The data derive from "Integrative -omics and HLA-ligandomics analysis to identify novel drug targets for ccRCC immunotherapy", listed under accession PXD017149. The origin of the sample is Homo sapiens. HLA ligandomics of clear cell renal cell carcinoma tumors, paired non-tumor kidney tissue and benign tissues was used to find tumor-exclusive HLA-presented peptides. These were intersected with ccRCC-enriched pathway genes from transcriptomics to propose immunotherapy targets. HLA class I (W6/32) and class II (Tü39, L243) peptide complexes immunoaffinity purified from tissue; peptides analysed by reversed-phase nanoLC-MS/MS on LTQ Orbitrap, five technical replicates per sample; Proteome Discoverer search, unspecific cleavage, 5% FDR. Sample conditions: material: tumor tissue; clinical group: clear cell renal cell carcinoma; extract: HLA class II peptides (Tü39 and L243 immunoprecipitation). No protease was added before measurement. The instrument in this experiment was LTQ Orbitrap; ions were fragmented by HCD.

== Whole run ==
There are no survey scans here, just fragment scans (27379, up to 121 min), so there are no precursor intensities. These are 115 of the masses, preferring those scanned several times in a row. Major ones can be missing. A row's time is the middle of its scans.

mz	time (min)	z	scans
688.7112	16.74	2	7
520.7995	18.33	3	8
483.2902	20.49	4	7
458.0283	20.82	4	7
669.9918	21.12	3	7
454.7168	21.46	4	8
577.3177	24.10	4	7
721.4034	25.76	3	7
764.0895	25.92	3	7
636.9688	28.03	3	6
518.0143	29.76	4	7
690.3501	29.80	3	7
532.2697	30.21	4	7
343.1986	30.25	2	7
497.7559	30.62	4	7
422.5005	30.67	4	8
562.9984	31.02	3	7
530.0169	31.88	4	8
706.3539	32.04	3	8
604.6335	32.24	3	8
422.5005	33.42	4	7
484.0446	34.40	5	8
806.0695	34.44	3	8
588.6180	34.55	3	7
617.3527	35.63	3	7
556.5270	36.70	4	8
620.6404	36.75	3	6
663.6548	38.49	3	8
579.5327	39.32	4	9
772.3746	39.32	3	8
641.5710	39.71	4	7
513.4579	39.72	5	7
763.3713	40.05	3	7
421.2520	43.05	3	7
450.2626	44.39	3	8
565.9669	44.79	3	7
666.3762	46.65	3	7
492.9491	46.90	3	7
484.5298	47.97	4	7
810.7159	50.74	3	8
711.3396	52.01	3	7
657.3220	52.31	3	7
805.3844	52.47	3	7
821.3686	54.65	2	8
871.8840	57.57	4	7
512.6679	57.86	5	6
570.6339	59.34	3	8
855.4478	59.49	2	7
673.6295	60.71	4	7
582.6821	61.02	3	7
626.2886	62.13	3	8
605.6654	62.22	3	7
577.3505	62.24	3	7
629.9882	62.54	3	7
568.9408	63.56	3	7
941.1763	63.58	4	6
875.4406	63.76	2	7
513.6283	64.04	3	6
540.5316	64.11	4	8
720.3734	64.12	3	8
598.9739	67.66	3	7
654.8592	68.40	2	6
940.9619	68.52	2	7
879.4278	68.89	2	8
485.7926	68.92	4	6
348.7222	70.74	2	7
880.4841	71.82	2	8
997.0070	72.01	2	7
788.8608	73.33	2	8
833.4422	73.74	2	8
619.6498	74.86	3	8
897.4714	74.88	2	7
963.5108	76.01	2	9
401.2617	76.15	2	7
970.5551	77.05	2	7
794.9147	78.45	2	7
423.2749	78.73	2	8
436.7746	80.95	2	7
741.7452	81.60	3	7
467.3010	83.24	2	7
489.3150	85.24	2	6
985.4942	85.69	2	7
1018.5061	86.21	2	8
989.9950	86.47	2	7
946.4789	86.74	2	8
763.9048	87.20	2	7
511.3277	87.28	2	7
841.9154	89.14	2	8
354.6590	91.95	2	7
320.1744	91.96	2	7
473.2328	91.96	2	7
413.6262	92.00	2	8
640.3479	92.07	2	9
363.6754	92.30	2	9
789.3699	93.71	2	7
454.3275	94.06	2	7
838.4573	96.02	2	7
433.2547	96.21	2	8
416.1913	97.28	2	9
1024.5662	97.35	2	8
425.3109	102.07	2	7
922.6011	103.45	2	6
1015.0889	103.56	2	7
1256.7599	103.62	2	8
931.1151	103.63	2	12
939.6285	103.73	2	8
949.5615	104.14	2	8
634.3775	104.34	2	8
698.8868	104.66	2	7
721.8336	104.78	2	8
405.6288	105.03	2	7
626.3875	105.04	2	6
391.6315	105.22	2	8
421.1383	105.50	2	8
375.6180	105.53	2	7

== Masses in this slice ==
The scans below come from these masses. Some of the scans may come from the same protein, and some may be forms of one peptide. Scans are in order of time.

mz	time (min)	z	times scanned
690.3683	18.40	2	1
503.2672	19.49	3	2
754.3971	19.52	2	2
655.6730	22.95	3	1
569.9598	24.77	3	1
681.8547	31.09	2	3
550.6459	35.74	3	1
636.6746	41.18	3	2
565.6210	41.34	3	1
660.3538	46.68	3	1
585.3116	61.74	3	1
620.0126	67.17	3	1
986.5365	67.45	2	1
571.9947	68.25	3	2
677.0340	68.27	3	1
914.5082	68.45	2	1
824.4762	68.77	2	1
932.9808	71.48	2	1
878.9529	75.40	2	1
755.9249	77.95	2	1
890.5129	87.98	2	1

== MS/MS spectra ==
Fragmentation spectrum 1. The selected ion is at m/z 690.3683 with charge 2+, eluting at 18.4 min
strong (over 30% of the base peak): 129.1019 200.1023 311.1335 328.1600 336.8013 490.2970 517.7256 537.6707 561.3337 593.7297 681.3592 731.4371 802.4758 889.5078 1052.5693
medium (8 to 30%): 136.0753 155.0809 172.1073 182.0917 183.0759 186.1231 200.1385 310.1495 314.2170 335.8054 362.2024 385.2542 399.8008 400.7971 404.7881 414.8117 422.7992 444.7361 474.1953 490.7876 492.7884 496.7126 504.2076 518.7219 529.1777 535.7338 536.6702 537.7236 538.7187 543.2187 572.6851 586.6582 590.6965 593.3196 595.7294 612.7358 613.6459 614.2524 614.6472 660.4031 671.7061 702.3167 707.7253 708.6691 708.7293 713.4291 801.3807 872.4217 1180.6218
Top hit: QAQYSAAVAKGKSA (prob. 0.99)
Source protein: Inter-alpha-trypsin inhibitor heavy chain H4 (ITIH4, Q14624)
Assigned peaks:
* 136.0753 = Y immonium
* 172.1073 = a2+
* 182.0917 = b2-H2O+
* 183.0759 = b2-NH3+
* 186.1231 = internal-KG
* 200.1023 = b2+
* 200.1385 = internal-AK
* 310.1495 = b3-H2O+
* 311.1335 = b3-NH3+
* 314.2170 = internal-KGK
* 328.1600 = b3+
* 362.2024 = y4+
* 385.2542 = internal-AKGK
* 474.1953 = b4-NH3+
* 490.2970 = y5+
* 561.3337 = y6+
* 593.3196 = b12-H2O++
* 660.4031 = y7+
* 681.3592 = p-H2O++
* 702.3167 = b7-H2O+
* 713.4291 = y8-H2O+
* 731.4371 = y8+
* 801.3807 = b8-H2O+
* 802.4758 = y9+
* 872.4217 = b9-H2O+
* 889.5078 = y10+
* 1052.5693 = y11+
* 1180.6218 = y12+

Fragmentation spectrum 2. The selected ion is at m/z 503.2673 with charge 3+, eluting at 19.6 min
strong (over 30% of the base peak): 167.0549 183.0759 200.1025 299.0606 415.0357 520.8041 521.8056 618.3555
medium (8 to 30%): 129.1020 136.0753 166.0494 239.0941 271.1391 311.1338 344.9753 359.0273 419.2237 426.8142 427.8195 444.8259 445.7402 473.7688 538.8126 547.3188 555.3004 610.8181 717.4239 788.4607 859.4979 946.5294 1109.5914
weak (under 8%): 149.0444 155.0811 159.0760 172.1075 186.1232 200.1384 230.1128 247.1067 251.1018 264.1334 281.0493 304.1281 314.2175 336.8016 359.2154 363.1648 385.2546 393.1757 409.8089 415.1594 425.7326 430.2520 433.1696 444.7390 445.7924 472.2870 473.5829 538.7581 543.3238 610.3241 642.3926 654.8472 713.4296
Against scan 1, the neutral mass is about 128.06 Da heavier. Shifted by that mass: scan 1's y5+ to 618.3555 (y7+ here), y7+ to 788.4607 (y9+ here), y8+ to 859.4979 (y10+ here).
Top hit: AQAQYSAAVAKGKSAG (prob. 0.99)
Source protein: Inter-alpha-trypsin inhibitor heavy chain H4 (ITIH4, Q14624)
Assigned peaks:
* 136.0753 = Y immonium
* 172.1075 = a2+
* 183.0759 = b2-NH3+
* 200.1025 = b2+
* 230.1128 = internal-SAA
* 271.1391 = b3+
* 314.2175 = internal-KGK
* 359.2154 = y8++
* 363.1648 = internal-AQY
* 385.2546 = internal-AKGK
* 393.1757 = internal-YSAA
* 419.2237 = y5+
* 430.2520 = y10++
* 473.7688 = y11++
* 547.3188 = y6+
* 555.3004 = y12++
* 610.3241 = y13-H2O++
* 610.8181 = y13-NH3++
* 618.3555 = y7+
* 654.8472 = y14++
* 717.4239 = y8+
* 788.4607 = y9+
* 859.4979 = y10+
* 946.5294 = y11+
* 1109.5914 = y12+

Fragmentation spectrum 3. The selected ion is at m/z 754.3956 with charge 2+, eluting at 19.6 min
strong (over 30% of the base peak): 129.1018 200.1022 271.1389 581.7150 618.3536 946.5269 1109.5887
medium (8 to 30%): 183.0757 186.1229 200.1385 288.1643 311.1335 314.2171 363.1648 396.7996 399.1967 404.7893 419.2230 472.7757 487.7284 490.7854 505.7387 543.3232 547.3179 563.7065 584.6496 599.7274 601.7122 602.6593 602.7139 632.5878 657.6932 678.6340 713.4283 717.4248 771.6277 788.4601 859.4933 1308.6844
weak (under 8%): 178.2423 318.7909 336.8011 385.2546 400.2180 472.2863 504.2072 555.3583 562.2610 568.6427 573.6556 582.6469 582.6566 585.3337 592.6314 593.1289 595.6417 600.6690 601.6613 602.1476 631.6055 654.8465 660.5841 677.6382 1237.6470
Same neutral mass as scan 2, in a different charge state and at about the same time. The peaks in common include that scan's y6+, y7+, y8+, y9+, y10+, y11+, y12+ and y14++.
Top hit: AQAQYSAAVAKGKSAG (prob. 0.99)
Source protein: Inter-alpha-trypsin inhibitor heavy chain H4 (ITIH4, Q14624)
Assigned peaks:
* 183.0757 = b2-NH3+
* 186.1229 = internal-KG
* 200.1022 = b2+
* 200.1385 = internal-AK
* 271.1389 = b3+
* 314.2171 = internal-KGK
* 363.1648 = internal-AQY
* 385.2546 = internal-AKGK
* 399.1967 = b4+
* 419.2230 = y5+
* 547.3179 = y6+
* 562.2610 = b5+
* 618.3536 = y7+
* 654.8465 = y14++
* 717.4248 = y8+
* 788.4601 = y9+
* 859.4933 = y10+
* 946.5269 = y11+
* 1109.5887 = y12+
* 1237.6470 = y13+
* 1308.6844 = y14+

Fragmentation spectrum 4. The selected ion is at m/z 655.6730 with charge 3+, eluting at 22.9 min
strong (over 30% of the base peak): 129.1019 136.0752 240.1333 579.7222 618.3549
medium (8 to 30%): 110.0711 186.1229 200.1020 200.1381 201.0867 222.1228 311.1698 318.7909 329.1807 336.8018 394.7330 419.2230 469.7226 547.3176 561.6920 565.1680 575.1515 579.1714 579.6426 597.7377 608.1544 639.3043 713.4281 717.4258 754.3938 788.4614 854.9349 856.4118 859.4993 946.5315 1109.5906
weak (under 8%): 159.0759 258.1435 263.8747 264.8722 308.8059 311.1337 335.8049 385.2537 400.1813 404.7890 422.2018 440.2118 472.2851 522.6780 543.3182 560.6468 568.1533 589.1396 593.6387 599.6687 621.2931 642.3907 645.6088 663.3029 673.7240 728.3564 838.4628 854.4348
Compared with scan 2, this peptide measures about 457.22 Da heavier. Shared peaks include that scan's y5+, y6+, y7+, y8+, y9+, y10+, y11+ and y12+. Shifted by that mass: that scan's b3+ to 728.3564 (b7+ here).
Top hit: EKAEAQAQYSAAVAKGKSAG (prob. 0.99)
Source protein: Inter-alpha-trypsin inhibitor heavy chain H4 (ITIH4, Q14624)
Assigned peaks:
* 136.0752 = Y immonium
* 159.0759 = internal-SA
* 186.1229 = internal-KG
* 200.1020 = internal-AQ
* 200.1381 = internal-KA
* 201.0867 = internal-AE
* 240.1333 = b2-H2O+
* 258.1435 = b2+
* 311.1698 = b3-H2O+
* 329.1807 = b3+
* 385.2537 = internal-AKGK
* 394.7330 = y9++
* 400.1813 = internal-AEAQ
* 419.2230 = y5+
* 440.2118 = b4-H2O+
* 547.3176 = y6+
* 618.3549 = y7+
* 639.3043 = b6-H2O+
* 717.4258 = y8+
* 728.3564 = b7+
* 754.3938 = y16++
* 788.4614 = y9+
* 854.4348 = y18++
* 854.9349 = y18++ 13C
* 856.4118 = b8+
* 859.4993 = y10+
* 946.5315 = y11+
* 1109.5906 = y12+

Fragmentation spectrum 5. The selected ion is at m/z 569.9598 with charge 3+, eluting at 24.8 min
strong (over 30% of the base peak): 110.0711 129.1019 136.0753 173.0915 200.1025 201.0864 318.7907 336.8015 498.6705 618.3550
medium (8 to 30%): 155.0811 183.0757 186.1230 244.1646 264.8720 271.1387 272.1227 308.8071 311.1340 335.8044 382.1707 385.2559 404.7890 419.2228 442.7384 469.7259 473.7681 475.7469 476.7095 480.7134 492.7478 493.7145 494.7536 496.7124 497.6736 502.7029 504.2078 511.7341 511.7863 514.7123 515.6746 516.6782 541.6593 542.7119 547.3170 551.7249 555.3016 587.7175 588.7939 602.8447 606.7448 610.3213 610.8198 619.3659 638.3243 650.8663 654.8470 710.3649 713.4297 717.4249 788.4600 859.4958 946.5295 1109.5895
Relative to scan 2, the neutral mass is about 200.08 Da heavier. Shared peaks include scan 2's y8+, y9+, y10+, y11+, y11++, y12+, y12++ and y14++.
Top hit: AEAQAQYSAAVAKGKSAG (prob. 0.99)
Source protein: Inter-alpha-trypsin inhibitor heavy chain H4 (ITIH4, Q14624)
Assigned peaks:
* 136.0753 = Y immonium
* 173.0915 = a2+
* 183.0757 = b2-H2O+
* 186.1230 = internal-KG
* 200.1025 = internal-AQ
* 201.0864 = b2+
* 271.1387 = internal-AQA
* 272.1227 = b3+
* 382.1707 = b4-H2O+
* 385.2559 = internal-AKGK
* 419.2228 = y5+
* 473.7681 = y11++
* 547.3170 = y6+
* 555.3016 = y12++
* 610.3213 = y13-H2O++
* 610.8198 = y13-NH3++
* 618.3550 = y7+
* 654.8470 = y14++
* 710.3649 = y15-NH3++
* 717.4249 = y8+
* 788.4600 = y9+
* 859.4958 = y10+
* 946.5295 = y11+
* 1109.5895 = y12+

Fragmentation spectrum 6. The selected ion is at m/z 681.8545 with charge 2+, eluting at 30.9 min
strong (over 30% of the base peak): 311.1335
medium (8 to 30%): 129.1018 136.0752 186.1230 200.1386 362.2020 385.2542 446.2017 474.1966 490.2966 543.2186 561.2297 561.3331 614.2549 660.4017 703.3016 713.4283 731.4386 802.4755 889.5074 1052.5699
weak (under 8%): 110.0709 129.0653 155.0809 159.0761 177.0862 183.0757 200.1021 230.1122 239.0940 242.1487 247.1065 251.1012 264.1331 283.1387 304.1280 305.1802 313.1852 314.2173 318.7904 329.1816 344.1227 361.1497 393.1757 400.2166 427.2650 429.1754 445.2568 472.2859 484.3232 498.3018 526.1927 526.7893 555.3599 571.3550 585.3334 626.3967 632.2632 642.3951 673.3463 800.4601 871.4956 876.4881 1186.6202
Compared with scan 1, the neutral mass is about 17.03 Da lighter. Recurring here: that scan's y4+, y5+, y6+, y7+, y8+, y9+, y10+ and y11+. Moved by the same mass: scan 1's b2+ to 183.0757, b3+ to 311.1335.
Top hit: (pyro)-QAQYSAAVAKGKSA (prob. 0.99)
Source protein: Inter-alpha-trypsin inhibitor heavy chain H4 (ITIH4, Q14624)
Assigned peaks:
* 136.0752 = Y immonium
* 155.0809 = a2+
* 159.0761 = y2-H2O+
* 177.0862 = y2+
* 183.0757 = b2+
* 186.1230 = internal-KG
* 200.1021 = internal-AQ
* 200.1386 = internal-AK
* 230.1122 = internal-SAA
* 242.1487 = internal-AAV
* 251.1012 = internal-YS
* 283.1387 = a3+
* 305.1802 = y3+
* 311.1335 = b3+
* 313.1852 = internal-AAVA
* 314.2173 = internal-KGK
* 329.1816 = internal-SAAV
* 362.2020 = y4+
* 385.2542 = internal-AKGK
* 393.1757 = internal-YSAA
* 445.2568 = y10++
* 446.2017 = a4+
* 472.2859 = y5-H2O+
* 474.1966 = b4+
* 490.2966 = y5+
* 526.7893 = y11++
* 543.2186 = b5-H2O+
* 561.2297 = b5+
* 561.3331 = y6+
* 614.2549 = b6-H2O+
* 632.2632 = b6+
* 642.3951 = y7-H2O+
* 660.4017 = y7+
* 703.3016 = b7+
* 713.4283 = y8-H2O+
* 731.4386 = y8+
* 802.4755 = y9+
* 871.4956 = y10-H2O+
* 889.5074 = y10+
* 1052.5699 = y11+
* 1186.6202 = b12+

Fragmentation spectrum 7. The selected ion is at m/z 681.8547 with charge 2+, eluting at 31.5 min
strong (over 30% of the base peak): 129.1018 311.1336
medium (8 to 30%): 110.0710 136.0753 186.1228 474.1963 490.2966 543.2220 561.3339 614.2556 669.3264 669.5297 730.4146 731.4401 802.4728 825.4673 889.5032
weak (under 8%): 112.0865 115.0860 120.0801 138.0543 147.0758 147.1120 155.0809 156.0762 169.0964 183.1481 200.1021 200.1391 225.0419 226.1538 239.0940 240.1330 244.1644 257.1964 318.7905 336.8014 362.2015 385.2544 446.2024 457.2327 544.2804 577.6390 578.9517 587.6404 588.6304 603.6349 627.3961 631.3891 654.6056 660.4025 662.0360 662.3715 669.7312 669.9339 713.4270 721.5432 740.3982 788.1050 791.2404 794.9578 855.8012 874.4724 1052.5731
Same precursor as scan 6. Shared peaks include that scan's y4+, y5+, y6+, y7+, y8+, y9+, y10+ and y11+.
Top hit: (pyro)-QAQYSAAVAKGKSA (prob. 0.99)
Source protein: Inter-alpha-trypsin inhibitor heavy chain H4 (ITIH4, Q14624)
Assigned peaks:
* 136.0753 = Y immonium
* 155.0809 = a2+
* 311.1336 = b3+
* 362.2015 = y4+
* 385.2544 = internal-AKGK
* 446.2024 = a4+
* 474.1963 = b4+
* 490.2966 = y5+
* 543.2220 = b5-H2O+
* 561.3339 = y6+
* 614.2556 = b6-H2O+
* 660.4025 = y7+
* 713.4270 = y8-H2O+
* 731.4401 = y8+
* 802.4728 = y9+
* 889.5032 = y10+
* 1052.5731 = y11+

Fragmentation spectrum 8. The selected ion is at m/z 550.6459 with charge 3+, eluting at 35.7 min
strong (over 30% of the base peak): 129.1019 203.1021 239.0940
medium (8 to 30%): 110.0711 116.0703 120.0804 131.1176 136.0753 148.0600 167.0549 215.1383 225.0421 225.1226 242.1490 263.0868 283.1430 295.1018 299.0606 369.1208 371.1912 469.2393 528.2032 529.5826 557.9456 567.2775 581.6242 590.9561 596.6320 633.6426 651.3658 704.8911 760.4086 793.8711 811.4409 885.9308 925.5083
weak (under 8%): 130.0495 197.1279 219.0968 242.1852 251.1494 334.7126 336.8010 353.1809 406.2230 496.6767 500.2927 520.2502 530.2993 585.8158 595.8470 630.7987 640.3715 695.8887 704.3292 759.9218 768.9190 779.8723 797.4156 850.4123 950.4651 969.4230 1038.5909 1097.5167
Top hit: LQEIQLKEAKHIAE (prob. 0.70); IQEIQLKEAKHIAE (prob. 0.30)
Source protein: Tropomyosin alpha-3 chain (TPM3, P06753) (or a close relative)
Assigned peaks, assuming the first:
* 110.0711 = H immonium
* 130.0495 = y1-H2O+
* 148.0600 = y1+
* 219.0968 = y2+
* 225.1226 = b2-NH3+
* 242.1490 = b2+
* 353.1809 = b3-H2O+
* 371.1912 = b3+
* 469.2393 = y4+
* 640.3715 = y11++
* 651.3658 = b11-NH3++
* 695.8887 = y12-H2O++
* 704.8911 = y12++
* 759.9218 = y13-H2O++
* 760.4086 = y13-NH3++
* 768.9190 = y13++
* 797.4156 = y7+
* 925.5083 = y8+
* 1038.5909 = y9+

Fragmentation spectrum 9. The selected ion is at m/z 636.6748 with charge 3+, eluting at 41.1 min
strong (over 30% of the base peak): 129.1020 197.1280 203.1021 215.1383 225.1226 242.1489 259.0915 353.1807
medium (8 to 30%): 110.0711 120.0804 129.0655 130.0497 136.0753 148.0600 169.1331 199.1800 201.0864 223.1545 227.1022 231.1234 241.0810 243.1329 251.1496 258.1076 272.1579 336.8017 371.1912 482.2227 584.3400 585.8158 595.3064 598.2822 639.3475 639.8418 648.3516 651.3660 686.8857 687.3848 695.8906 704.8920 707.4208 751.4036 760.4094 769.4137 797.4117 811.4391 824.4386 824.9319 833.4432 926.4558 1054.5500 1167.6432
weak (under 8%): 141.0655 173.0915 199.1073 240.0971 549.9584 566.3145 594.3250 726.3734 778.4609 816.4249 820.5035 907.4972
Top hit: ELQEIQLKEAKHIAEE (prob. 0.99)
Source protein: Tropomyosin alpha-3 chain (TPM3, P06753)
Assigned peaks:
* 110.0711 = H immonium
* 130.0497 = y1-H2O+
* 148.0600 = y1+
* 173.0915 = internal-EA-CO
* 201.0864 = internal-EA
* 215.1383 = a2+
* 223.1545 = internal-HI-CO
* 225.1226 = b2-H2O+
* 240.0971 = internal-QE-H2O
* 242.1489 = internal-LQ
* 243.1329 = b2+
* 251.1496 = internal-HI
* 258.1076 = internal-QE
* 259.0915 = y2-H2O+
* 353.1807 = b3-H2O+
* 371.1912 = b3+
* 482.2227 = b4-H2O+
* 595.3064 = b5-H2O+
* 598.2822 = y5+
* 639.3475 = y11-H2O++
* 639.8418 = y11-NH3++
* 648.3516 = y11++
* 695.8906 = y12-H2O++
* 704.8920 = y12++
* 726.3734 = y6+
* 760.4094 = y13-H2O++
* 769.4137 = y13++
* 797.4117 = y7+
* 824.4386 = y14-H2O++
* 824.9319 = y14-NH3++
* 833.4432 = y14++
* 926.4558 = y8+
* 1054.5500 = y9+
* 1167.6432 = y10+

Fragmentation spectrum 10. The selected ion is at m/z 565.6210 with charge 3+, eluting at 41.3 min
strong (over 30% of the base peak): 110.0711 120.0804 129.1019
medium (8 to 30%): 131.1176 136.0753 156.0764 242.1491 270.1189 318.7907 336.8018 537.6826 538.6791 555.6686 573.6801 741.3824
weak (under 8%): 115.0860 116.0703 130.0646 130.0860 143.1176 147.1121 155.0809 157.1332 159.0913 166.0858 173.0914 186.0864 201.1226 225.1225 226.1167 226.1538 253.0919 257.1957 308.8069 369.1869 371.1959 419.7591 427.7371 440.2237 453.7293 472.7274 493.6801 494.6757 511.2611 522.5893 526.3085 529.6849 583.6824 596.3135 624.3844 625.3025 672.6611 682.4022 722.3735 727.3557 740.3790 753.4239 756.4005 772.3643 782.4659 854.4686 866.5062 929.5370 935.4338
Top hit: LQMMKKYFNAAVNH (prob. 0.99)
Source protein: Neuroserpin (SERPINI1, Q99574)
Assigned peaks:
* 110.0711 = H immonium
* 120.0804 = F immonium
* 136.0753 = Y immonium
* 156.0764 = y1+
* 225.1225 = b2-NH3+
* 242.1491 = b2+
* 253.0919 = y2-NH3+
* 270.1189 = y2+
* 369.1869 = y3+
* 440.2237 = y4+
* 453.7293 = b7-NH3++
* 511.2611 = y5+
* 596.3135 = y10++
* 625.3025 = y6+
* 727.3557 = y12++
* 772.3643 = y7+
* 935.4338 = y8+

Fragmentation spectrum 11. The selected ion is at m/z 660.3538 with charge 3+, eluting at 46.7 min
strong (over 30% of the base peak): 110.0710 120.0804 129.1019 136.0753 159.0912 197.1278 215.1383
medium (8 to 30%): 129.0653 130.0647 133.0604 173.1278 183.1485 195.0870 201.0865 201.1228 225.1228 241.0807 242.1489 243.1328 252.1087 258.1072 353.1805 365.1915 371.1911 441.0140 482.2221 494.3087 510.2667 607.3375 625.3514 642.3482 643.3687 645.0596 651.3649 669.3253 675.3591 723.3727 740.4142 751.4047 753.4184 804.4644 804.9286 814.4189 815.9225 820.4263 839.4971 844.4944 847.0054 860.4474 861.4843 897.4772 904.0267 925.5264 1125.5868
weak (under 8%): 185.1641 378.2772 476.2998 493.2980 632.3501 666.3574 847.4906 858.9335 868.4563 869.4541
Against scan 9, the neutral mass is about 71.04 Da heavier. Recurring here: scan 9's b2+ and b3+. Shifted by that mass, divided by the ion's charge: scan 9's y5+ to 669.3253 (y6+ here), y7+ to 868.4563 (y8+ here), y9+ to 1125.5868 (y10+ here), y12++ to 740.4142 (y13++ here), y13++ to 804.9286 (y14++ here).
Top hit: ELQEIQLKEAKHIAEEA (prob. 0.90)
Source protein: Tropomyosin alpha-3 chain (TPM3, P06753)
Assigned peaks:
* 110.0710 = H immonium
* 201.0865 = y2-H2O+
* 215.1383 = a2+
* 225.1228 = b2-H2O+
* 243.1328 = b2+
* 353.1805 = b3-H2O+
* 371.1911 = b3+
* 482.2221 = b4-H2O+
* 669.3253 = y6+
* 675.3591 = y12-NH3++
* 723.3727 = b6-H2O+
* 740.4142 = y13++
* 804.9286 = y14++
* 860.4474 = y15-NH3++
* 868.4563 = y8+
* 869.4541 = y8+ 13C
* 1125.5868 = y10+

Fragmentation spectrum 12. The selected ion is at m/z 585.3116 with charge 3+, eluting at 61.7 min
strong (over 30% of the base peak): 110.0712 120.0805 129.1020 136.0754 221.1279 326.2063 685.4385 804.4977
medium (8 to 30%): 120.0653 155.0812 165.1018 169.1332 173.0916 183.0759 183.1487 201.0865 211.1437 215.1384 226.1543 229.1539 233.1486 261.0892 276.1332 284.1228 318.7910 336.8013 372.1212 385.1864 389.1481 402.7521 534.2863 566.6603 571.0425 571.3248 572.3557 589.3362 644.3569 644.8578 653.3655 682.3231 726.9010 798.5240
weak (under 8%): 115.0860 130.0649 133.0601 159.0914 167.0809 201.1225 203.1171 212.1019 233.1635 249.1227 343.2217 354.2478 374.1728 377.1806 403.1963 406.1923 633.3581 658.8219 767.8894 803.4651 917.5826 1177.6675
Top hit: EATFQMELPKKAFIT (prob. 0.99)
Source protein: Inter-alpha-trypsin inhibitor heavy chain H4 (ITIH4, Q14624)
Assigned peaks:
* 120.0653 = y1+
* 120.0805 = F immonium
* 173.0916 = a2+
* 183.0759 = b2-H2O+
* 201.0865 = b2+
* 215.1384 = y2-H2O+
* 233.1486 = y2+
* 284.1228 = b3-H2O+
* 354.2478 = internal-PKK
* 374.1728 = internal-MEL
* 377.1806 = internal-TFQ
* 389.1481 = internal-QME
* 402.7521 = y7++
* 572.3557 = internal-PKKAF
* 589.3362 = y10++
* 644.3569 = y11-H2O++
* 644.8578 = y11-NH3++
* 653.3655 = y11++
* 685.4385 = internal-PKKAFI
* 726.9010 = y12++
* 804.4977 = y7+
* 917.5826 = y8+
* 1177.6675 = y10+

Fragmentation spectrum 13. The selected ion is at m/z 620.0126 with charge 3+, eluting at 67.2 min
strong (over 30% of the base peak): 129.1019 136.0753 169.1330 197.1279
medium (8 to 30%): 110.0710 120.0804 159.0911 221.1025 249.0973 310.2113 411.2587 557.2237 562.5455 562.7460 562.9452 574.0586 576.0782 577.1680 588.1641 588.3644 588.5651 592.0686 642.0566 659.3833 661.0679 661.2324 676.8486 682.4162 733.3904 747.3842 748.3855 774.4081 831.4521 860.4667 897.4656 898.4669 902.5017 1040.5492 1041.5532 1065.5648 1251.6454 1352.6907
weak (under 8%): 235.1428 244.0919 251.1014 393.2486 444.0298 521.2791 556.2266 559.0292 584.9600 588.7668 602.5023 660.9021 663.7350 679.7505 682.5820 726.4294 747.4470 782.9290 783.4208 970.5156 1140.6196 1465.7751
Top hit: PVPVITWYKDNRLLSG (prob. 0.99)
Source protein: Hemicentin-1 (HMCN1, Q96RW7)
Assigned peaks:
* 136.0753 = Y immonium
* 159.0911 = W immonium
* 169.1330 = a2+
* 197.1279 = b2+
* 310.2113 = internal-PVI
* 393.2486 = b4+
* 411.2587 = internal-PVIT
* 659.3833 = y6+
* 676.8486 = y11++
* 733.3904 = y12++
* 774.4081 = y7+
* 782.9290 = y13++
* 783.4208 = b13-NH3++
* 831.4521 = y14++
* 902.5017 = y8+
* 1065.5648 = y9+
* 1251.6454 = y10+
* 1352.6907 = y11+
* 1465.7751 = y12+

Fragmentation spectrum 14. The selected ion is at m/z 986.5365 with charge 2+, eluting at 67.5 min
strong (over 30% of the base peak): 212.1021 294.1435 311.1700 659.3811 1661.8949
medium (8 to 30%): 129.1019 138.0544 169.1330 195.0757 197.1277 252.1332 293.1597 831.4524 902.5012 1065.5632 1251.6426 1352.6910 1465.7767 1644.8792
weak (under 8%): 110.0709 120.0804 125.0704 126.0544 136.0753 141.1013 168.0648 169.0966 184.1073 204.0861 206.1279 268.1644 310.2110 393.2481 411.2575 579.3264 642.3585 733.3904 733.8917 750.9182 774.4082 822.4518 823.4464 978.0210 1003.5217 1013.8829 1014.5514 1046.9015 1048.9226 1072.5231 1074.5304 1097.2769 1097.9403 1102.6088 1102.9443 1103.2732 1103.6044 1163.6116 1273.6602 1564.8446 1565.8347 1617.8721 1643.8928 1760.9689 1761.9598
Against scan 13, this peptide measures about 114.04 Da heavier. Recurring here: that scan's y7+, y8+, y9+, y10+, y11+, y12+, y12++ and y14++. Shifted by that mass: scan 13's b2+ to 311.1700 (b3+ here).
Top hit: NPVPVITWYKDNRLLSG (prob. 0.99)
Source protein: Hemicentin-1 (HMCN1, Q96RW7)
Assigned peaks:
* 136.0753 = Y immonium
* 169.1330 = internal-PV-CO
* 184.1073 = a2+
* 195.0757 = b2-NH3+
* 197.1277 = internal-PV
* 212.1021 = b2+
* 293.1597 = b3-H2O+
* 294.1435 = b3-NH3+
* 310.2110 = internal-PVI
* 311.1700 = b3+
* 393.2481 = internal-PVPV
* 411.2575 = internal-PVIT
* 642.3585 = y6-NH3+
* 659.3811 = y6+
* 733.3904 = y12++
* 733.8917 = y12++ 13C
* 774.4082 = y7+
* 822.4518 = y14-H2O++
* 831.4524 = y14++
* 902.5012 = y8+
* 978.0210 = p-NH3++
* 1065.5632 = y9+
* 1251.6426 = y10+
* 1352.6910 = y11+
* 1465.7767 = y12+
* 1564.8446 = y13+
* 1565.8347 = y13+ 13C
* 1643.8928 = y14-H2O+
* 1644.8792 = y14-NH3+
* 1661.8949 = y14+
* 1760.9689 = y15+
* 1761.9598 = y15+ 13C

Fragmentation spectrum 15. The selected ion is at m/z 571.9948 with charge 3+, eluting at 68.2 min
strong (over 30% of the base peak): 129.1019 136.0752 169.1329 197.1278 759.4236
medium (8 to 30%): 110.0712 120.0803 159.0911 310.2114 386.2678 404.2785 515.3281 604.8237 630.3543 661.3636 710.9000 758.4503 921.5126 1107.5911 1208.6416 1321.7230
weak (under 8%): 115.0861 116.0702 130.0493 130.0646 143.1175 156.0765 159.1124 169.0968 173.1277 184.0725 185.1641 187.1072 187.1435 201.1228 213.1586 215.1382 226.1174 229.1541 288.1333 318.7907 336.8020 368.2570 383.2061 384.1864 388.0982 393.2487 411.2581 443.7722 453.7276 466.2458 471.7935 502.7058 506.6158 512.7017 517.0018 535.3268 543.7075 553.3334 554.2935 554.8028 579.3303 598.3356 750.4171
Compared with scan 13, the neutral mass is about 144.05 Da lighter. Recurring here: that scan's b2+ and b4+. Moved by the same mass: that scan's y6+ to 515.3281 (y4+ here), y7+ to 630.3543 (y5+ here), y8+ to 758.4503 (y6+ here), y9+ to 921.5126 (y7+ here), y10+ to 1107.5911 (y8+ here).
Top hit: PVPVITWYKDNRLL (prob. 0.99)
Source protein: Hemicentin-1 (HMCN1, Q96RW7)
Assigned peaks:
* 136.0752 = Y immonium
* 159.0911 = W immonium
* 169.1329 = a2+
* 185.1641 = internal-VI-CO
* 187.1435 = internal-IT-CO
* 197.1278 = b2+
* 213.1586 = internal-VI
* 215.1382 = internal-IT
* 288.1333 = internal-TW
* 310.2114 = internal-PVI
* 393.2487 = b4+
* 411.2581 = internal-PVIT
* 506.6158 = y12+++
* 515.3281 = y4+
* 554.2935 = y8++
* 604.8237 = y9++
* 630.3543 = y5+
* 661.3636 = y10++
* 710.9000 = y11++
* 750.4171 = y12-H2O++
* 758.4503 = y6+
* 759.4236 = y12++
* 921.5126 = y7+
* 1107.5911 = y8+
* 1208.6416 = y9+
* 1321.7230 = y10+

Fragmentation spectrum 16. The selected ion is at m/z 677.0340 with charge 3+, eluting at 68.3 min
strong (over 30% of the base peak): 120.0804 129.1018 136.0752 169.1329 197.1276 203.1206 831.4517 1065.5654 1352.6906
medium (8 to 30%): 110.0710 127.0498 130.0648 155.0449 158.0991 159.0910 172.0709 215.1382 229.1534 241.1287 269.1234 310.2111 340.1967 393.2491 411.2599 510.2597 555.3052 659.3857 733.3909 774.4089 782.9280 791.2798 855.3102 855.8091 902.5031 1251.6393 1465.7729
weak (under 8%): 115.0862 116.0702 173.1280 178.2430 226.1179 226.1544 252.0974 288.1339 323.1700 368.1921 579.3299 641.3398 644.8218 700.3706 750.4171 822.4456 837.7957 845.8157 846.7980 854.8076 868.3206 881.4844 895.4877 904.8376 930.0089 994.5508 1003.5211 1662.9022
Against scan 14, this peptide measures about 57.02 Da heavier. Shared peaks include scan 14's y7+, y8+, y9+, y10+, y11+, y12+, y12++ and y14++. Shifted by that mass: scan 14's b2+ to 269.1234 (b3+ here), b3+ to 368.1921 (b4+ here).
Top hit: GNPVPVITWYKDNRLLSG (prob. 0.99)
Source protein: Hemicentin-1 (HMCN1, Q96RW7)
Assigned peaks:
* 136.0752 = Y immonium
* 155.0449 = b2-NH3+
* 159.0910 = W immonium
* 169.1329 = internal-PV-CO
* 172.0709 = b2+
* 197.1276 = internal-PV
* 215.1382 = internal-IT
* 241.1287 = a3+
* 252.0974 = b3-NH3+
* 269.1234 = b3+
* 288.1339 = internal-TW
* 310.2111 = internal-PVI
* 340.1967 = a4+
* 368.1921 = b4+
* 393.2491 = internal-PVPV
* 411.2599 = internal-PVIT
* 659.3857 = y6+
* 733.3909 = y12++
* 774.4089 = y7+
* 782.9280 = y13++
* 822.4456 = y14-H2O++
* 831.4517 = y14++
* 902.5031 = y8+
* 1065.5654 = y9+
* 1251.6393 = y10+
* 1352.6906 = y11+
* 1465.7729 = y12+

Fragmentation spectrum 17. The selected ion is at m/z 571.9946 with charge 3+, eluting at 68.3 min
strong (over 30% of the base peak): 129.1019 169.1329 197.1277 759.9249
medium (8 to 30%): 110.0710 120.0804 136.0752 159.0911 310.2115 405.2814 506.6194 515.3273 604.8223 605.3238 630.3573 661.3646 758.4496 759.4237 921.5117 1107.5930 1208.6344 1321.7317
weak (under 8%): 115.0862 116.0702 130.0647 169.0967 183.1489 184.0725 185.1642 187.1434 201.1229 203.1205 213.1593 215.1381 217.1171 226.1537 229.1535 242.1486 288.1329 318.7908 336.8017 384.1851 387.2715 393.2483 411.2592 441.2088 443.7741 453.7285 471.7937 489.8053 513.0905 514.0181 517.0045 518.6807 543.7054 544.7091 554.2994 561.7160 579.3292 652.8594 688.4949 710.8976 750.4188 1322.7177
Same precursor as scan 15 and at about the same time. The peaks in common include that scan's y8++, y9+, y9++, y10+, y10++, y11++, y12++ and y12+++.
Top hit: PVPVITWYKDNRLL (prob. 0.99)
Source protein: Hemicentin-1 (HMCN1, Q96RW7)
Assigned peaks:
* 136.0752 = Y immonium
* 159.0911 = W immonium
* 169.1329 = a2+
* 185.1642 = internal-VI-CO
* 187.1434 = internal-IT-CO
* 197.1277 = b2+
* 213.1593 = internal-VI
* 215.1381 = internal-IT
* 288.1329 = internal-TW
* 310.2115 = internal-PVI
* 393.2483 = b4+
* 411.2592 = internal-PVIT
* 506.6194 = y12+++
* 515.3273 = y4+
* 554.2994 = y8++
* 604.8223 = y9++
* 605.3238 = y9++ 13C
* 630.3573 = y5+
* 661.3646 = y10++
* 710.8976 = y11++
* 750.4188 = y12-H2O++
* 758.4496 = y6+
* 759.4237 = y12++
* 759.9249 = y12++ 13C
* 921.5117 = y7+
* 1107.5930 = y8+
* 1208.6344 = y9+
* 1321.7317 = y10+

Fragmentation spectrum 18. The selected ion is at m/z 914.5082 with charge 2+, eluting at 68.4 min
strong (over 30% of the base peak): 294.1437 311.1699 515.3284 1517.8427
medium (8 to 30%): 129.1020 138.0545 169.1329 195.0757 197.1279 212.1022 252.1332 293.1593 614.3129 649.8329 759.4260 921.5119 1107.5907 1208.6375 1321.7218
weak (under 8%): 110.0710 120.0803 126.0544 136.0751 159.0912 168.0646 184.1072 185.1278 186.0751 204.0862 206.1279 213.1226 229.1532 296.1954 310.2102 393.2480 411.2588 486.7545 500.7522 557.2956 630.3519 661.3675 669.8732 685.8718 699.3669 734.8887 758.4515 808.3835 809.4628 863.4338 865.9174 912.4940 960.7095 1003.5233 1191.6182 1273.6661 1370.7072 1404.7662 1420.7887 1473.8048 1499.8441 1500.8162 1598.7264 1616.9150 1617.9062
Relative to scan 15, the neutral mass is about 114.04 Da heavier. Shared peaks include that scan's y5+, y6+, y7+, y8+, y9+, y10+, y10++ and y12++. Shifted by that mass: scan 15's b2+ to 311.1699 (b3+ here).
Top hit: NPVPVITWYKDNRLL (prob. 0.99)
Source protein: Hemicentin-1 (HMCN1, Q96RW7)
Assigned peaks:
* 136.0751 = Y immonium
* 159.0912 = W immonium
* 169.1329 = internal-PV-CO
* 184.1072 = a2+
* 195.0757 = b2-NH3+
* 197.1279 = internal-PV
* 212.1022 = b2+
* 293.1593 = b3-H2O+
* 294.1437 = b3-NH3+
* 296.1954 = internal-VPV
* 310.2102 = internal-PVI
* 311.1699 = b3+
* 393.2480 = internal-PVPV
* 411.2588 = internal-PVIT
* 515.3284 = y4+
* 630.3519 = y5+
* 661.3675 = y10++
* 758.4515 = y6+
* 759.4260 = y12++
* 921.5119 = y7+
* 1107.5907 = y8+
* 1191.6182 = y9-NH3+
* 1208.6375 = y9+
* 1321.7218 = y10+
* 1420.7887 = y11+
* 1499.8441 = y12-H2O+
* 1500.8162 = y12-NH3+
* 1517.8427 = y12+
* 1616.9150 = y13+
* 1617.9062 = y13+ 13C

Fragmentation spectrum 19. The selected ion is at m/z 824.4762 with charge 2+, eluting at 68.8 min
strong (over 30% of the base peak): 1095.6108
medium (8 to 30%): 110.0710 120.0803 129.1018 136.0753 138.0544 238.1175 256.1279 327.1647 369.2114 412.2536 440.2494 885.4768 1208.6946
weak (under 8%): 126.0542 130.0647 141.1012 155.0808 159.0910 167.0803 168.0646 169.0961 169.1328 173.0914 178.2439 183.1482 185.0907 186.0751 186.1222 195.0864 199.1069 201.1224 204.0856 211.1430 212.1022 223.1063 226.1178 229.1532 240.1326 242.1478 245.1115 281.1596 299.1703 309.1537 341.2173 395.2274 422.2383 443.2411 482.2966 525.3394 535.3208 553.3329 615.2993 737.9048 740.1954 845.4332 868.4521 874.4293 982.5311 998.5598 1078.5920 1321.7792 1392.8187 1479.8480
Top hit: APSAILPLPGQSVERL (prob. 0.90)
Source protein: Inter-alpha-trypsin inhibitor heavy chain H4 (ITIH4, Q14624)
Assigned peaks:
* 141.1012 = a2+
* 155.0808 = internal-PG
* 167.0803 = internal-PS-H2O
* 169.0961 = b2+
* 183.1482 = internal-LP-CO
* 185.0907 = internal-PS
* 211.1430 = internal-LP
* 238.1175 = b3-H2O+
* 256.1279 = b3+
* 299.1703 = a4+
* 309.1537 = b4-H2O+
* 327.1647 = b4+
* 369.2114 = internal-PSAI
* 412.2536 = a5+
* 422.2383 = b5-H2O+
* 440.2494 = b5+
* 443.2411 = y8++
* 482.2966 = internal-PSAIL
* 525.3394 = a6+
* 535.3208 = b6-H2O+
* 553.3329 = b6+
* 868.4521 = y8-NH3+
* 885.4768 = y8+
* 998.5598 = y9+
* 1078.5920 = y10-NH3+
* 1095.6108 = y10+
* 1208.6946 = y11+
* 1321.7792 = y12+
* 1392.8187 = y13+
* 1479.8480 = y14+

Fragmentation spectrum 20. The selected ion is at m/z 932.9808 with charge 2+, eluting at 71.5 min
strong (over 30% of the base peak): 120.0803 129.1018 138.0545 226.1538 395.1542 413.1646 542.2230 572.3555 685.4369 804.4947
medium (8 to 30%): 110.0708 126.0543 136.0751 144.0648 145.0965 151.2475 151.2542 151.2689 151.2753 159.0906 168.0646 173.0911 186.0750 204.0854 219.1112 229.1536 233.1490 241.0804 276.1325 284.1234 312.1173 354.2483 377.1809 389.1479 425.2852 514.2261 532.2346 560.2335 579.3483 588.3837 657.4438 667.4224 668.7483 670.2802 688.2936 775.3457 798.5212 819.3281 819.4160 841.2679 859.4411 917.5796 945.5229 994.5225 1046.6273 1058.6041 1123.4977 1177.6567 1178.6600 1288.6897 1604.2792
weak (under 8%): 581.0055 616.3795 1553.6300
Compared with scan 12, the neutral mass is about 111.03 Da heavier. Recurring here: scan 12's y2+, y7+, y8+ and y10+. Moved by the same mass: that scan's b2+ to 312.1173 (b3+ here).
Top hit: (pyro)-QEATFQMELPKKAFIT (prob. 0.99)
Source protein: Inter-alpha-trypsin inhibitor heavy chain H4 (ITIH4, Q14624)
Assigned peaks:
* 120.0803 = F immonium
* 233.1490 = y2+
* 241.0804 = b2+
* 284.1234 = a3+
* 312.1173 = b3+
* 354.2483 = internal-PKK
* 377.1809 = internal-TFQ
* 389.1479 = internal-QME
* 395.1542 = b4-H2O+
* 413.1646 = b4+
* 425.2852 = internal-PKKA
* 532.2346 = a5+
* 542.2230 = b5-H2O+
* 560.2335 = b5+
* 572.3555 = internal-PKKAF
* 579.3483 = y5+
* 670.2802 = b6-H2O+
* 685.4369 = internal-PKKAFI
* 688.2936 = b6+
* 804.4947 = y7+
* 819.3281 = b7+
* 917.5796 = y8+
* 1046.6273 = y9+
* 1177.6567 = y10+
* 1178.6600 = y10+ 13C
* 1288.6897 = y11-NH3+

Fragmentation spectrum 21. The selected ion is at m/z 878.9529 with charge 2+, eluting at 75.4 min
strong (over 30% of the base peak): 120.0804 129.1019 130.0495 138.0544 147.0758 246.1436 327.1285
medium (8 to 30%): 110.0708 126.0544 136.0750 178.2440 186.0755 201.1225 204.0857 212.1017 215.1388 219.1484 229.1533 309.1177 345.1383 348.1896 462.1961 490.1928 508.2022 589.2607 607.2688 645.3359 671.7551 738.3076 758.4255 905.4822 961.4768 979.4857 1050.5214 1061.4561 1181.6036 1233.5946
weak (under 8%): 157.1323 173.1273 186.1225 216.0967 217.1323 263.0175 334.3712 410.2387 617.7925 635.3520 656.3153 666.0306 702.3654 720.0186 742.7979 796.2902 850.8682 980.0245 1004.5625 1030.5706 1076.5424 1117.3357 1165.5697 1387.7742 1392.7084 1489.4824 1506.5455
Top hit: ESQYVMKIANSLFVQ (prob. 0.99)
Source protein: Neuroserpin (SERPINI1, Q99574)
Assigned peaks:
* 120.0804 = F immonium
* 130.0495 = y1-NH3+
* 136.0750 = Y immonium
* 147.0758 = y1+
* 173.1273 = internal-SL-CO
* 201.1225 = internal-SL
* 216.0967 = internal-SQ
* 246.1436 = y2+
* 327.1285 = b3-H2O+
* 345.1383 = b3+
* 348.1896 = internal-SLF
* 490.1928 = b4-H2O+
* 508.2022 = b4+
* 589.2607 = b5-H2O+
* 607.2688 = b5+
* 617.7925 = b11-NH3++
* 738.3076 = b6+
* 961.4768 = b8-H2O+
* 979.4857 = b8+
* 1050.5214 = b9+
* 1233.5946 = b11-H2O+

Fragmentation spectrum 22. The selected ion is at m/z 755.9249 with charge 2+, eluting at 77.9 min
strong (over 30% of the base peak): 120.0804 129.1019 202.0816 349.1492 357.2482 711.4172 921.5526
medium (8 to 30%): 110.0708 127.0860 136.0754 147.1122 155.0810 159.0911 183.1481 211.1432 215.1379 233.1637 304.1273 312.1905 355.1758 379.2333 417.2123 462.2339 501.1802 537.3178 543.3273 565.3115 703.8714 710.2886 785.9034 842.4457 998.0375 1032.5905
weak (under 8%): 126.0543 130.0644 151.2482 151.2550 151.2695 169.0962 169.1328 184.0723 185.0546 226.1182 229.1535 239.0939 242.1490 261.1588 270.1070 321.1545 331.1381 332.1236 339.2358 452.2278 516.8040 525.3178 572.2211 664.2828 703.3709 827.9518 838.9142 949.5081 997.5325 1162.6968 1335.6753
Top hit: SNFLQPLPAWPIK (prob. 0.99)
Source protein: Lysosomal Pro-X carboxypeptidase (PRCP, P42785)
Assigned peaks:
* 120.0804 = F immonium
* 129.1019 = y1-H2O+
* 147.1122 = y1+
* 159.0911 = W immonium
* 169.0962 = internal-PA
* 183.1481 = internal-PL-CO
* 184.0723 = b2-H2O+
* 185.0546 = b2-NH3+
* 202.0816 = b2+
* 211.1432 = internal-PL
* 226.1182 = internal-QP
* 233.1637 = internal-FL-CO
* 242.1490 = internal-LQ
* 261.1588 = internal-FL
* 321.1545 = a3+
* 331.1381 = b3-H2O+
* 332.1236 = b3-NH3+
* 339.2358 = y3-H2O+
* 349.1492 = b3+
* 355.1758 = internal-PAW
* 357.2482 = y3+
* 379.2333 = internal-PLPA
* 452.2278 = internal-PAWP
* 462.2339 = b4+
* 525.3178 = y4-H2O+
* 543.3273 = y4+
* 565.3115 = internal-PLPAW
* 711.4172 = y6+
* 921.5526 = y8+
* 1032.5905 = y9-NH3+
* 1162.6968 = y10+

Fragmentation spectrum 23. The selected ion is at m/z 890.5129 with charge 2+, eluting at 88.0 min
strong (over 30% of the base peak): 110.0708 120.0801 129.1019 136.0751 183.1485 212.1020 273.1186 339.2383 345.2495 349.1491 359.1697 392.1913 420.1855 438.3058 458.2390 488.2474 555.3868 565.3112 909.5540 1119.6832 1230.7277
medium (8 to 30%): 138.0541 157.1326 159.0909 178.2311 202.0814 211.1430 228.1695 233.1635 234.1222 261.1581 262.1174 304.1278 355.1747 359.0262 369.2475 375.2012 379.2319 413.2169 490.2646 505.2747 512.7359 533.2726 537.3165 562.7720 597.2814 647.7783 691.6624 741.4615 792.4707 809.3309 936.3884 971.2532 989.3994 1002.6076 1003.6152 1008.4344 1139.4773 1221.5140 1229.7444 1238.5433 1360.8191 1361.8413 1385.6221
Top hit: ASNFLQPLPAWPIKVV (prob. 0.99)
Source protein: Lysosomal Pro-X carboxypeptidase (PRCP, P42785)
Assigned peaks:
* 120.0801 = F immonium
* 159.0909 = W immonium
* 273.1186 = b3+
* 339.2383 = internal-PIK
* 345.2495 = y3+
* 349.1491 = internal-SNF
* 355.1747 = internal-PAW
* 375.2012 = internal-NFL
* 379.2319 = internal-PLPA
* 392.1913 = a4+
* 420.1855 = b4+
* 438.3058 = internal-PIKV
* 505.2747 = a5+
* 533.2726 = b5+
* 555.3868 = y5+
* 565.3112 = internal-PLPAW
* 741.4615 = y6+
* 909.5540 = y8+
* 1119.6832 = y10+
* 1230.7277 = y11-NH3+
* 1360.8191 = y12+

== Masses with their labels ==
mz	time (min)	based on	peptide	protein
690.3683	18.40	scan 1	QAQYSAAVAKGKSA	ITIH4
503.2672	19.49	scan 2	AQAQYSAAVAKGKSAG	ITIH4
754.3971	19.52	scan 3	AQAQYSAAVAKGKSAG	ITIH4
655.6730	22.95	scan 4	EKAEAQAQYSAAVAKGKSAG	ITIH4
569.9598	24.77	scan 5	AEAQAQYSAAVAKGKSAG	ITIH4
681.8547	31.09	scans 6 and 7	(pyro)-QAQYSAAVAKGKSA	ITIH4
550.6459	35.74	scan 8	LQEIQLKEAKHIAE (I or L uncertain)	TPM3 (or a close relative)
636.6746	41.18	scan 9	ELQEIQLKEAKHIAEE	TPM3
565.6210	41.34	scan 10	LQMMKKYFNAAVNH	SERPINI1
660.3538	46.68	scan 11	ELQEIQLKEAKHIAEEA	TPM3
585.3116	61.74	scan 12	EATFQMELPKKAFIT	ITIH4
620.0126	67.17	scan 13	PVPVITWYKDNRLLSG	HMCN1
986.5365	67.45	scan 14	NPVPVITWYKDNRLLSG	HMCN1
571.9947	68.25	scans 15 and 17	PVPVITWYKDNRLL	HMCN1
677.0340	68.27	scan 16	GNPVPVITWYKDNRLLSG	HMCN1
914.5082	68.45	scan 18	NPVPVITWYKDNRLL	HMCN1
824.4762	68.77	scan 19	APSAILPLPGQSVERL	ITIH4
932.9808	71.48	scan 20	(pyro)-QEATFQMELPKKAFIT	ITIH4
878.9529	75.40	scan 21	ESQYVMKIANSLFVQ	SERPINI1
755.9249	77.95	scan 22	SNFLQPLPAWPIK	PRCP
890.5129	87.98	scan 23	ASNFLQPLPAWPIKVV	PRCP

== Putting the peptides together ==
- Scans 1, 2, 3, 4, 5, 6, 7, 12, 19 and 20: 7 peptides of Inter-alpha-trypsin inhibitor heavy chain H4 (ITIH4, Q14624). These scans cover residues 65-80, 97-116 and 731-746 of its 930 residues.
- Scans 8, 9 and 11: 3 peptides of Tropomyosin alpha-3 chain (TPM3, P06753). These scans cover residues 143-159 of its 285 residues. 1 of the peptides could also come from a close relative.
- Scans 10 and 21: 2 peptides of Neuroserpin (SERPINI1, Q99574). These scans cover residues 101-115 and 125-138 of its 410 residues.
- Scans 13, 14, 15, 16, 17 and 18: 5 peptides of Hemicentin-1 (HMCN1, Q96RW7). These scans cover residues 1946-1963 of its 5635 residues.
- Scans 22 and 23: 2 peptides of Lysosomal Pro-X carboxypeptidase (PRCP, P42785). These scans cover residues 294-309 of its 496 residues.